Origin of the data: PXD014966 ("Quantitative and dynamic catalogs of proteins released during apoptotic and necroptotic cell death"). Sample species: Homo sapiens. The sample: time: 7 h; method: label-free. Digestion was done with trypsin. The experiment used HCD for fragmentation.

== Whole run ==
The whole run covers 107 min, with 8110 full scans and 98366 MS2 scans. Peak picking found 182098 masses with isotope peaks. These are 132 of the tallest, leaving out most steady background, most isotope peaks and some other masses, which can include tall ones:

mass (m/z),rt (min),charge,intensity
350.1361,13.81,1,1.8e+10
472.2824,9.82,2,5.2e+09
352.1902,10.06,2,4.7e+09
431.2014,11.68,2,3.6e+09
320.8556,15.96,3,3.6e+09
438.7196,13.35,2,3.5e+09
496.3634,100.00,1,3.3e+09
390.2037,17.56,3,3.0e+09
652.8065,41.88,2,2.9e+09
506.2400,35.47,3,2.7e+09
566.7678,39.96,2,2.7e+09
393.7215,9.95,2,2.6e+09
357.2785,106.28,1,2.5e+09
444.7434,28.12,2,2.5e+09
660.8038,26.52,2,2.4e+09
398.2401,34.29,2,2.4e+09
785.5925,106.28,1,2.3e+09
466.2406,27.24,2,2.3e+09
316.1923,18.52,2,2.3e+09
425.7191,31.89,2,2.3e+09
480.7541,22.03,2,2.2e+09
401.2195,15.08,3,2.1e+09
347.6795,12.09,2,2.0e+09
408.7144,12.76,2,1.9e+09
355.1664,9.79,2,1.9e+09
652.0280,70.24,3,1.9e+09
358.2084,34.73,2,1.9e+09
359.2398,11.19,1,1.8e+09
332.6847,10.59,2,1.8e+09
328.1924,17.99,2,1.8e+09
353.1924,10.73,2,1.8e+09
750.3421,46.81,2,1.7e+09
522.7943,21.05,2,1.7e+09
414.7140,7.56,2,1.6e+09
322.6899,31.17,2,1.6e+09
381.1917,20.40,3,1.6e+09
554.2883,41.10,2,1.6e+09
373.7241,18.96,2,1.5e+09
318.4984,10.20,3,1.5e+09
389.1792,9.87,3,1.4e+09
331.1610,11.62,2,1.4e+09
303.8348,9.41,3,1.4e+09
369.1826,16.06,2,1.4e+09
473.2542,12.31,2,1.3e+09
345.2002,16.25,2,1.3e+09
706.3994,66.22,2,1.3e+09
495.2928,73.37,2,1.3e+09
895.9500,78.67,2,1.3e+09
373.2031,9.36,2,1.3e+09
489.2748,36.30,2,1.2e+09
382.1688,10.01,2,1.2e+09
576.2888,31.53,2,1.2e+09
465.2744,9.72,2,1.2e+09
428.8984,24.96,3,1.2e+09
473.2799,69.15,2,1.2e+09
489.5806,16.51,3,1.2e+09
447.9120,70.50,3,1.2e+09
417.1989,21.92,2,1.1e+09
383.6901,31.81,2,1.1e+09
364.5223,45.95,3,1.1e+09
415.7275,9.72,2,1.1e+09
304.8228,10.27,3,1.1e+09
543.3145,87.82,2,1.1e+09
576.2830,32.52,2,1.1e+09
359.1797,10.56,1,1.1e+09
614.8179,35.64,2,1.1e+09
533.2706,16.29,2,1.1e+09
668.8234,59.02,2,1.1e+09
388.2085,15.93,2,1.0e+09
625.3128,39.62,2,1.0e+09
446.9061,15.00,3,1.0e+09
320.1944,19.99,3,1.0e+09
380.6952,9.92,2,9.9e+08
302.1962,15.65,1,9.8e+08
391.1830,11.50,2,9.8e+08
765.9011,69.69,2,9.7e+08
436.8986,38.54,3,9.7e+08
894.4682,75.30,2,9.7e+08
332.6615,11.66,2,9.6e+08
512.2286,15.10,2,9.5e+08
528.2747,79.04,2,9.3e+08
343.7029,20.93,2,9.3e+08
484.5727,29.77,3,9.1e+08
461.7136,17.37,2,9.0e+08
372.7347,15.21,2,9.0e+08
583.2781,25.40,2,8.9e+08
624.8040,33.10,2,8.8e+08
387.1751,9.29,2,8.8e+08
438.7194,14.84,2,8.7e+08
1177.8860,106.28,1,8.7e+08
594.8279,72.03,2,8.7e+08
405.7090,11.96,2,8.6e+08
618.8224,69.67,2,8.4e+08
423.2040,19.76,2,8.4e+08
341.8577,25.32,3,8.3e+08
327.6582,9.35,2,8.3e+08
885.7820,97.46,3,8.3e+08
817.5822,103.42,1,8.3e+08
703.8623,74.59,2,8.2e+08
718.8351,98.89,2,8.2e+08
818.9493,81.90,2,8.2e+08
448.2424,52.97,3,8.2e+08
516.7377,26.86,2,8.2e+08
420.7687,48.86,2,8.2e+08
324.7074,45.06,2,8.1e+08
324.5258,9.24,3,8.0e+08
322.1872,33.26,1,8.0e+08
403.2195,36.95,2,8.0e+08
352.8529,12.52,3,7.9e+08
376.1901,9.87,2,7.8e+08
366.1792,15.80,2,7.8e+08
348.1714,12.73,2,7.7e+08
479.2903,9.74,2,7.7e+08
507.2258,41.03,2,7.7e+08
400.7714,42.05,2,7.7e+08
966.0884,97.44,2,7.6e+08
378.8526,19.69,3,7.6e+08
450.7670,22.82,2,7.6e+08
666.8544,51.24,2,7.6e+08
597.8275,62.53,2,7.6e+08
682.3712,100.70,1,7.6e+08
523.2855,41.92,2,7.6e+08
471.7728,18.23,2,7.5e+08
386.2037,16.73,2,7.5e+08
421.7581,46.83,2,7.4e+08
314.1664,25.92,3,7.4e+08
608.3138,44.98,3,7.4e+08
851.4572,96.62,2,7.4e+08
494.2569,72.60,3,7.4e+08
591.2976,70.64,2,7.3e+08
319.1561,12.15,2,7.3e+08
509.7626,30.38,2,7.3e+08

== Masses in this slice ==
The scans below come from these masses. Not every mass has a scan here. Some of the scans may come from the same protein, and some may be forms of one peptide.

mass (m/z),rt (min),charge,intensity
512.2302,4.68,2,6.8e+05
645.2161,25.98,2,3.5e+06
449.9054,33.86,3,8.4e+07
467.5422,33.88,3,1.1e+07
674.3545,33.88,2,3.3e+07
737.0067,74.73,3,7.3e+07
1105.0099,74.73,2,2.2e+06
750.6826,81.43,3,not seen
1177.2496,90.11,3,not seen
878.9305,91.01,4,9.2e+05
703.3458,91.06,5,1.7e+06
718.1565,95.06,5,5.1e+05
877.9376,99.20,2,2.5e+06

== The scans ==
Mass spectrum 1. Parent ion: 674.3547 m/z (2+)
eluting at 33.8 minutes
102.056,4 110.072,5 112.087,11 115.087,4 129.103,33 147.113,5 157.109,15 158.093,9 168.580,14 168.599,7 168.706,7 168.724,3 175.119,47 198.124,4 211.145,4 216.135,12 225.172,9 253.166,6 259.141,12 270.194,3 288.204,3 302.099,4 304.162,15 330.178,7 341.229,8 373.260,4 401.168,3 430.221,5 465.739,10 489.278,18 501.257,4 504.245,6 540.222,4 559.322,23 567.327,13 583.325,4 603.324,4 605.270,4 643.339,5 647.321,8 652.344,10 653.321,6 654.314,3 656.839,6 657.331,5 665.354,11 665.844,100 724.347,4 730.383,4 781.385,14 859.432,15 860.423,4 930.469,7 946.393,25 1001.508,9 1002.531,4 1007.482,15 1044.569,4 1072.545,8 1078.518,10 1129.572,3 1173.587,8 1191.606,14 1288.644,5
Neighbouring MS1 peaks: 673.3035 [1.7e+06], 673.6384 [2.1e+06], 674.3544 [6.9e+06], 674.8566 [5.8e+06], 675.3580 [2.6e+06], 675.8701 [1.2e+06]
Interpretation: RLAPEYEAAATR
Est. probability: 99%
Peak labels: imm. E = 102.056; imm. R-NH3 = 112.087; y1-H2O+ = 157.109; y1-NH3+ = 158.093; y1+ = 175.119; b2-NH3+ = 253.166; y2-NH3+ = 259.141; b2+ = 270.194; y3-NH3+ = 330.178; b3+ = 341.229; b7++ = 430.221; b8++ = 465.739; y5+ = 489.278; b9++ = 501.257; y9++ = 504.245; b5+ = 567.327; p-H2O++ = 665.354; p-NH3++ = 665.844; b6+ = 730.383; y7+ = 781.385; b7+ = 859.432; b8+ = 930.469; b9+ = 1001.508; y9+ = 1007.482; b10+ = 1072.545; y10+ = 1078.518; b11+ = 1173.587; y11+ = 1191.606

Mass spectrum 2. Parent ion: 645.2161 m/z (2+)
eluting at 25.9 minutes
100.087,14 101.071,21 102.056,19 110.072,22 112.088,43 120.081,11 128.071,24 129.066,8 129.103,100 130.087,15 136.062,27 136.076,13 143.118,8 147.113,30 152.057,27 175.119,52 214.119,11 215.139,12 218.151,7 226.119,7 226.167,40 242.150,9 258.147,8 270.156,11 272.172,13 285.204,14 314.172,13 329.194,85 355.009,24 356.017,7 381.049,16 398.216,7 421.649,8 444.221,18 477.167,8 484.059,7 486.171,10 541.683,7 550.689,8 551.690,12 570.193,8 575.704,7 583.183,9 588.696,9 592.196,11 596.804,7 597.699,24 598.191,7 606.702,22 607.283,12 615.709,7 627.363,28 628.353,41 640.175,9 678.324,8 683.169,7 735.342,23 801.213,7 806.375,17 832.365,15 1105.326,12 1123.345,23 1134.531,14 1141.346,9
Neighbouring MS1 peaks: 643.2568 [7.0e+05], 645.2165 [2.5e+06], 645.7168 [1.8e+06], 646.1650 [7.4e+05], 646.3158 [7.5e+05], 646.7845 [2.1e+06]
Interpretation: DGEEAGAYDGPR with an iron(III) ion in place of three protons (+52.911 Da) (unlocalised)
Est. probability: 90%
Peak labels: imm. E = 102.056; imm. R-NH3 = 112.088; imm. Y = 136.076; y1+ = 175.119; y2+ = 272.172; y3+ = 329.194; b3+ = 355.009; y4+ = 444.221; b4+ = 484.059; y5+ = 607.283; y6+ = 678.324; y7+ = 735.342; y8+ = 806.375

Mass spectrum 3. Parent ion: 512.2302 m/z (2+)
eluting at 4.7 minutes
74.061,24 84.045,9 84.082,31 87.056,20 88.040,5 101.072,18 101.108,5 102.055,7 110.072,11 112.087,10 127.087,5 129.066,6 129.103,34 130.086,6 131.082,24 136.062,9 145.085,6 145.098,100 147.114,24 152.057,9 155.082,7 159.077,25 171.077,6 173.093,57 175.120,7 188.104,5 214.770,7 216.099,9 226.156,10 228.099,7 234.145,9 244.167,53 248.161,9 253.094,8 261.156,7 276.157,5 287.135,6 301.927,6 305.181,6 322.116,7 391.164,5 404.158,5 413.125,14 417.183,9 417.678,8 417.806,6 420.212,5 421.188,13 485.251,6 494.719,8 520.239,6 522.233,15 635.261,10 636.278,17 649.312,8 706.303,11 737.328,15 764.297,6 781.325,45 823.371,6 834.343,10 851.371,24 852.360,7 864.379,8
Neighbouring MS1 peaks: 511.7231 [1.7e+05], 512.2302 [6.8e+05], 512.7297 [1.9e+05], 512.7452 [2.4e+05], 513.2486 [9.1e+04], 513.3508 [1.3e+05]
Interpretation: TANTNTC[Carbamidomethyl]NK
Est. probability: 99%
Peak labels: a1+ = 74.061; imm. K-NH3 = 84.082; imm. N = 87.056; imm. K = 101.108; y1-H2O+ = 129.103; y1-NH3+ = 130.086; a2+ = 145.098; y1+ = 147.114; b2-H2O+ = 155.082; b2+ = 173.093; y2+ = 261.156; b3+ = 287.135; y3-NH3+ = 404.158; y7-H2O++ = 417.183; y7-NH3++ = 417.678; y3+ = 421.188; y4+ = 522.233; y5+ = 636.278; y6+ = 737.328; y7-NH3+ = 834.343; y7+ = 851.371

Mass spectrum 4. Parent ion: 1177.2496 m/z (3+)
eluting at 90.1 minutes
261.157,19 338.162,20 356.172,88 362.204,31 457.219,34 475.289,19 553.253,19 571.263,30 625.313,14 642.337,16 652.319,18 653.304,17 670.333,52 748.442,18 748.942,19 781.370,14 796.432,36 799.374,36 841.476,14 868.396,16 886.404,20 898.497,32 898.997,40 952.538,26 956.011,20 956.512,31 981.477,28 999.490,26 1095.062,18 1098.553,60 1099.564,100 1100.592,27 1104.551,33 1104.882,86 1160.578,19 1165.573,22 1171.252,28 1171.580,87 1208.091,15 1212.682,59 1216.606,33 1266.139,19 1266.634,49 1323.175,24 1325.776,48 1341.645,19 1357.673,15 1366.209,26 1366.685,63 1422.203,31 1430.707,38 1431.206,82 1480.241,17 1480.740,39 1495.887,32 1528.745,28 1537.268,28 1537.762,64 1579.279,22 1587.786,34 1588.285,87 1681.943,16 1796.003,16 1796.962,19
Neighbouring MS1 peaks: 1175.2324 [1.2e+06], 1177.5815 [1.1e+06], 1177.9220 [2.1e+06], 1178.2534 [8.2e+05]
Interpretation: FAHTNVESLVNEYDDNGEGIILFRPSHLTNK
Est. probability: 99%
Peak labels: y2+ = 261.157; b3-H2O+ = 338.162; b3+ = 356.172; y3+ = 362.204; b4+ = 457.219; y4+ = 475.289; b5-H2O+ = 553.253; b5+ = 571.263; a6+ = 642.337; b6-H2O+ = 652.319; b6-NH3+ = 653.304; b6+ = 670.333; y13++ = 748.442; y13++ iso1 = 748.942; b7-H2O+ = 781.370; y7+ = 796.432; b7+ = 799.374; y15++ = 841.476; b8-H2O+ = 868.396; b8+ = 886.404; y16++ = 898.497; y16++ iso1 = 898.997; y8+ = 952.538; y17++ = 956.011; y17++ iso1 = 956.512; b9-H2O+ = 981.477; b9+ = 999.490; y19++ = 1095.062; b10+ = 1098.553; y29+++ = 1104.551; y29+++ iso1 = 1104.882; p-H2O+++ = 1171.252; p-NH3+++ = 1171.580; y21-NH3++ = 1208.091; y10+ = 1212.682; y21++ = 1216.606; y22++ = 1266.139; y22++ iso1 = 1266.634; y11+ = 1325.776; b12+ = 1341.645; y24-NH3++ = 1357.673; y24++ = 1366.209; y25-NH3++ = 1422.203; y25++ = 1430.707; y25++ iso1 = 1431.206; y26++ = 1480.241; y26++ iso1 = 1480.740; y13+ = 1495.887; y27-NH3++ = 1528.745; y27++ = 1537.268; y27++ iso1 = 1537.762; y28-NH3++ = 1579.279; y28++ = 1587.786; y28++ iso1 = 1588.285; y15+ = 1681.943; y16+ = 1796.003

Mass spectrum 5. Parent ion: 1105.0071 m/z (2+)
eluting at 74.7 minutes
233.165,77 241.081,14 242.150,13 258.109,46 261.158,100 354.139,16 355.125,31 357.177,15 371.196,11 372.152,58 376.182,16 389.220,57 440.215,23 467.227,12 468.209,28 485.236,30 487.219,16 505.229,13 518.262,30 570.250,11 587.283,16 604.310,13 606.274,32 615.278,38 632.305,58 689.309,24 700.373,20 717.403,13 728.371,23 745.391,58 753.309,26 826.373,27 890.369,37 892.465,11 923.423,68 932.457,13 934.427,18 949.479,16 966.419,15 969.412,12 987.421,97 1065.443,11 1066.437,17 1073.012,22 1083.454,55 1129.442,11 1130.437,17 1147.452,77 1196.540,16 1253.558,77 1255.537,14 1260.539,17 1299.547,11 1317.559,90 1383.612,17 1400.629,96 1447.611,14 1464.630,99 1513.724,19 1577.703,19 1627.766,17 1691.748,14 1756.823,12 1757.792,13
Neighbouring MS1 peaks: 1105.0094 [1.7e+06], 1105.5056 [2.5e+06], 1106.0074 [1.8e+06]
Interpretation: FIQENIFGIC[Carbamidomethyl]PHM[Oxidation]TEDNK
Est. probability: 99%
Peak labels: a2+ = 233.165; IQ internal = 242.150; QE internal = 258.109; b2+ = 261.158; QEN-H2O internal = 354.139; ENI internal = 357.177; IQE internal = 371.196; QEN internal = 372.152; y3+ = 376.182; b3+ = 389.220; IQEN internal = 485.236; y4-H2O+ = 487.219; y4+ = 505.229; b4+ = 518.262; a5+ = 604.310; y5+ = 606.274; b5-NH3+ = 615.278; b5+ = 632.305; y6-CH4SO+ = 689.309; b6+ = 745.391; y6+ = 753.309; y7-CH4SO+ = 826.373; y7+ = 890.369; b7+ = 892.465; y8-CH4SO+ = 923.423; b8-NH3+ = 932.457; b8+ = 949.479; b16-NH3++ = 966.419; y8-H2O+ = 969.412; y8+ = 987.421; p-CH4SO++ = 1073.012; y9-CH4SO+ = 1083.454; y9-H2O+ = 1129.442; y9-NH3+ = 1130.437; y9+ = 1147.452; y10-CH4SO+ = 1196.540; y11-CH4SO+ = 1253.558; y10+ = 1260.539; y11-H2O+ = 1299.547; y11+ = 1317.559; y12-CH4SO+ = 1400.629; y12-NH3+ = 1447.611; y12+ = 1464.630; y13+ = 1577.703; y14-CH4SO+ = 1627.766; y14+ = 1691.748

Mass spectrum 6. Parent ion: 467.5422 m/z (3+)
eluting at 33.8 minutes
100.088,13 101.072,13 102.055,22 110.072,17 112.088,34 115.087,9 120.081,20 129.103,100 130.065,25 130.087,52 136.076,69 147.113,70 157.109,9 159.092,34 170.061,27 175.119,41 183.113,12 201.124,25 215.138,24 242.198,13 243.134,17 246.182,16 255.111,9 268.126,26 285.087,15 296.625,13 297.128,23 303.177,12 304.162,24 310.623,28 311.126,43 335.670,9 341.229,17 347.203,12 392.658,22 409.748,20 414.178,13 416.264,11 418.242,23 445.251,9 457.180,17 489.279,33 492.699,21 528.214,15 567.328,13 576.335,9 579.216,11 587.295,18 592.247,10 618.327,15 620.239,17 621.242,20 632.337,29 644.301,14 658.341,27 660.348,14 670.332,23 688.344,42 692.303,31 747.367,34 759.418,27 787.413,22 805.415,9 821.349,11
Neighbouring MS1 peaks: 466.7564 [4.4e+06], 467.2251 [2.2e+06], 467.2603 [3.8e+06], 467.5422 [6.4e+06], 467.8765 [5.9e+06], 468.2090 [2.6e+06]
Relative to scan 1, this peptide measures about 52.91 Da heavier. The peaks in common include scan 1's b3+, y1+ and y5+. Shifted by that mass: that scan's b5+ to 620.239.
Interpretation: RLAPEYEAAATR plus an iron(III) ion in place of three protons (+52.911 Da), site not determined
Est. probability: 90%
Peak labels: imm. E = 102.055; imm. R-NH3 = 112.088; imm. Y = 136.076; y1-H2O+ = 157.109; y1+ = 175.119; a2+ = 242.198; b5++ = 310.623; b3+ = 341.229; y3+ = 347.203; y4+ = 418.242; y5+ = 489.279; a5+ = 592.247; y6+ = 618.327; b5+ = 620.239

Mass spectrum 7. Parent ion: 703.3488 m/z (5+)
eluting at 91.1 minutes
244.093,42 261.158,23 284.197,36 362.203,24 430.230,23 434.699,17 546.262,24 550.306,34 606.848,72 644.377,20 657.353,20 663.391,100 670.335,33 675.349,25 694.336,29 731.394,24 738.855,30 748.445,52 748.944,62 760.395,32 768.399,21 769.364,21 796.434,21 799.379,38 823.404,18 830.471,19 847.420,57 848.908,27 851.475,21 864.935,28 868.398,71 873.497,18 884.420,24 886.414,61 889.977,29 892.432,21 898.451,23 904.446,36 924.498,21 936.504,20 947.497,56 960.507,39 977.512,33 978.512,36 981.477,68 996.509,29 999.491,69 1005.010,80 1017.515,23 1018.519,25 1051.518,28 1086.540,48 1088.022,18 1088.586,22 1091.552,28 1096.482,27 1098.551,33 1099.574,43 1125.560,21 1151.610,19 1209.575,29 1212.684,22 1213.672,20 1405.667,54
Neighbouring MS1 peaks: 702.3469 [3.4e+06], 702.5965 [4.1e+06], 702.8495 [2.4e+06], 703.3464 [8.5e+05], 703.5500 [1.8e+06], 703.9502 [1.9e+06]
Against scan 4, this peptide measures about 17.02 Da lighter. Shared peaks include that scan's b8+, b9+, b10+, y2+, y3+, y7+, y10+ and y13++. Shifted by that mass, divided by the ion's charge: that scan's y16++ to 889.977, y17++ to 947.497, y19++ to 1086.540.
Interpretation: FAHTNVESLVNEYDDN[Ammonia-loss]GEGIILFRPSHLTNK
Est. probability: 70%
Peak labels: NE internal = 244.093; y2+ = 261.158; GII internal = 284.197; y3+ = 362.203; b8-H2O++ = 434.699; y9++ = 550.306; y10++ = 606.848; y11++ = 663.391; b6+ = 670.335; y13++ = 748.445; y13++ iso1 = 748.944; y7+ = 796.434; b7+ = 799.379; b8-H2O+ = 868.398; b8+ = 886.414; y16++ = 889.977; y17++ = 947.497; y26+++ = 981.477; y18-NH3++ = 996.509; b9+ = 999.491; y18++ = 1005.010; y19++ = 1086.540; b10+ = 1098.551; y10+ = 1212.684

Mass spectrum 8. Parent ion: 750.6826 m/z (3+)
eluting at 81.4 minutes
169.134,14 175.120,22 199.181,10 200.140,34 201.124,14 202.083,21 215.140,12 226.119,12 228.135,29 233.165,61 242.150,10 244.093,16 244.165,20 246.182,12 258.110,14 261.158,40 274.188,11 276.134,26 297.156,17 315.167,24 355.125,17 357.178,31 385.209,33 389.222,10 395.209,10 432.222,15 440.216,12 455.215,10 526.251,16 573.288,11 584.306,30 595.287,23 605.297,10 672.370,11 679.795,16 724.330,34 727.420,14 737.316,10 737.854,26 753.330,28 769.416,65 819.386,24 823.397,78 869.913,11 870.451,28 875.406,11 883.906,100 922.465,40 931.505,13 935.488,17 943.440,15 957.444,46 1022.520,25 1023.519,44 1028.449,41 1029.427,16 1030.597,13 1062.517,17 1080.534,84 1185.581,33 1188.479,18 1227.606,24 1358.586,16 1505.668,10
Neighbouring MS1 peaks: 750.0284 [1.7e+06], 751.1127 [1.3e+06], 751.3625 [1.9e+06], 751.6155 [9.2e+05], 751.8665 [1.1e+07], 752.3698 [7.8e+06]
Interpretation: FIQENIFGIC[Carbamidomethyl]PH[Carbamidomethyl]MTEDNK
Est. probability: 40%
Peak labels: a2+ = 233.165; b2+ = 261.158; b3+ = 389.222; y11++ = 679.795; y6+ = 737.316; y12++ = 753.330; y8+ = 1028.449; y9+ = 1188.479; y11+ = 1358.586; y12+ = 1505.668

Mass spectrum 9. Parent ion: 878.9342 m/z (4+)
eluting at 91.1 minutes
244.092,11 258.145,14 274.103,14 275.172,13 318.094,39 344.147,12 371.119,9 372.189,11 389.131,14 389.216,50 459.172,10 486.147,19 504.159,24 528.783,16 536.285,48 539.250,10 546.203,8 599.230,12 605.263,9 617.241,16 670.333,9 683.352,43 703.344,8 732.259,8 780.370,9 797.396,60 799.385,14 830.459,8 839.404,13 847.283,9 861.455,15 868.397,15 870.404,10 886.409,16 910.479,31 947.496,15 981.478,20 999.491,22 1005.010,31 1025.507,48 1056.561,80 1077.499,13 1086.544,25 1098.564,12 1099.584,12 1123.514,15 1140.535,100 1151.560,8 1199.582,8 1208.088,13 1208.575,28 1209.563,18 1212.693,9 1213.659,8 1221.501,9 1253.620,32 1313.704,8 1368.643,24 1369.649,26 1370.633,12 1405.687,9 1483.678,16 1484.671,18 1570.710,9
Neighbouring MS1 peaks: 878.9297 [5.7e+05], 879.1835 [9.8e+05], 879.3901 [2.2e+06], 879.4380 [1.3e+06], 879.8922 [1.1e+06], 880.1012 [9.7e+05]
Interpretation: FAHTNVESLVNEYDDN[Ammonia-loss]GEGIILFRPSHLTNK
Est. probability: 30%
Peak labels: b6+ = 670.333; b7+ = 799.385; b8-H2O+ = 868.397; b8+ = 886.409; y17++ = 947.496; b9+ = 999.491; y18++ = 1005.010; y19++ = 1086.544; b10+ = 1098.564; y21-NH3++ = 1199.582; y21++ = 1208.088; y10+ = 1212.693

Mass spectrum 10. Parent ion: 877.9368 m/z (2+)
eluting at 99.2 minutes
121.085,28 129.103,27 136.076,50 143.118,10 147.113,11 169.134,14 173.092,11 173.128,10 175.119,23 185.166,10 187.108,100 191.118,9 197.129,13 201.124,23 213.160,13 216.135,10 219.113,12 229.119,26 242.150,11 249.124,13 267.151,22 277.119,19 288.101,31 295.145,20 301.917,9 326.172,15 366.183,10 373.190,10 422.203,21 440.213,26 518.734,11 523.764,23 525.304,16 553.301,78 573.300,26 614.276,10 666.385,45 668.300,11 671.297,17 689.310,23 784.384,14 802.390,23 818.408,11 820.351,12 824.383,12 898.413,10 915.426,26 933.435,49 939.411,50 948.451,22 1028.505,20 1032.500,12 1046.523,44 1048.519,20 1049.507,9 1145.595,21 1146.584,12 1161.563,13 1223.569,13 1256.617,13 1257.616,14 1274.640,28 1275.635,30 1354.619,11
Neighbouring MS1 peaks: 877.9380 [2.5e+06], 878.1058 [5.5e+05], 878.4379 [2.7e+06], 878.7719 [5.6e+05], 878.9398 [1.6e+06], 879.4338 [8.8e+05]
Interpretation: ISDTGSAGLMLVEFFAP
Est. probability: 99%
Peak labels: a2+ = 173.128; y2+ = 187.108; b2+ = 201.124; AGL internal = 242.150; FFA internal = 366.183; AGLM internal = 373.190; b7-H2O+ = 614.276; b8-H2O+ = 671.297; b8+ = 689.310; b9-H2O+ = 784.384; b9+ = 802.390; b10-H2O+ = 915.426; b10+ = 933.435; b11-H2O+ = 1028.505; b11+ = 1046.523; b12+ = 1145.595; b13-H2O+ = 1256.617; b13-H2O+ iso1 = 1257.616; b13+ = 1274.640; b13+ iso1 = 1275.635

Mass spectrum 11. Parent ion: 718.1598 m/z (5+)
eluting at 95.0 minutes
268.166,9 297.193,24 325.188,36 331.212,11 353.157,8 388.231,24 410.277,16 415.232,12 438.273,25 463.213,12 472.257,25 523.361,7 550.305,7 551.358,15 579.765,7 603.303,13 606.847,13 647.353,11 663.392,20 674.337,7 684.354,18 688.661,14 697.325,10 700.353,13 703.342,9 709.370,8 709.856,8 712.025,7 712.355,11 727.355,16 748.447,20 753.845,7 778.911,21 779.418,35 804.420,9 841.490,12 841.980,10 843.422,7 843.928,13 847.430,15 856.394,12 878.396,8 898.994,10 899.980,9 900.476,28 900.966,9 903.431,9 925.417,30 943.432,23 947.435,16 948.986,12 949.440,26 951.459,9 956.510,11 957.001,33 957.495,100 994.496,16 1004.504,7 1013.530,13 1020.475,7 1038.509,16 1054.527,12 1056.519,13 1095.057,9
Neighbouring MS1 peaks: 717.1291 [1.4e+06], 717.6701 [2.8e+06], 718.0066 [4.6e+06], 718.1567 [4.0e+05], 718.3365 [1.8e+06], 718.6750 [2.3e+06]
Interpretation: [Carbamidomethyl]-FAHTNVESLVNEYDDNGEGIILFRPSHLTNK
Est. probability: 25%
Other candidates: FAH[Carbamidomethyl]TNVESLVNEYDDNGEGIILFRPSHLTNK (10%)
Same sequence; the site is what is uncertain.
Peak labels, assuming the first: HTN internal = 353.157; b8-H2O++ = 463.213; y9++ = 550.305; y10++ = 606.847; y11++ = 663.392; b6+ = 727.355; y13++ = 748.447; y7-NH3+ = 779.418; b7+ = 856.394; b8-H2O+ = 925.417; b8+ = 943.432; y18++ = 1013.530; b9-H2O+ = 1038.509; b9+ = 1056.519; y19++ = 1095.057

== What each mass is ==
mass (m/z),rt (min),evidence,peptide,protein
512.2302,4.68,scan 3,TANTNTC[Carbamidomethyl]NK,PDIA3
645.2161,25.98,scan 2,"DGEEAGAYDGPR and an iron(III) ion in place of three protons (+52.911 Da), position not fixed by the fragments",PDIA3
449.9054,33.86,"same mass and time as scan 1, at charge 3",RLAPEYEAAATR,PDIA3
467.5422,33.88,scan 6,RLAPEYEAAATR with an iron(III) ion in place of three protons (+52.911 Da) (unlocalised),PDIA3
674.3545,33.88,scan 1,RLAPEYEAAATR,PDIA3
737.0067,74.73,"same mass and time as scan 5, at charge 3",FIQENIFGIC[Carbamidomethyl]PHM[Oxidation]TEDNK,PDIA3
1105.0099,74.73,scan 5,FIQENIFGIC[Carbamidomethyl]PHM[Oxidation]TEDNK,PDIA3
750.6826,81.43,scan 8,FIQENIFGIC[Carbamidomethyl]PH[Carbamidomethyl]MTEDNK (only a guess),"PDIA3, if the peptide is right"
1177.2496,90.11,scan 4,FAHTNVESLVNEYDDNGEGIILFRPSHLTNK,PDIA3
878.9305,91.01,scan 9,FAHTNVESLVNEYDDN[Ammonia-loss]GEGIILFRPSHLTNK (only a guess),"PDIA3, if the peptide is right"
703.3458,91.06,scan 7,FAHTNVESLVNEYDDN[Ammonia-loss]GEGIILFRPSHLTNK (uncertain),"PDIA3, if the peptide is right"
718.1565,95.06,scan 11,[Carbamidomethyl]-FAHTNVESLVNEYDDNGEGIILFRPSHLTNK (only a guess),"PDIA3, if the peptide is right"
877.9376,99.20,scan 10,ISDTGSAGLMLVEFFAP,PDIA3

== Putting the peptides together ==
- Scans 1, 2, 3, 4, 5, 6 and 10: 6 peptides of Protein disulfide-isomerase A3 (PDIA3, P30101). These scans cover residues 39-55, 62-73, 86-94, 108-119, 184-214 and 235-252 of its 505 residues. Scans 7, 8, 9 and 11 may belong here too.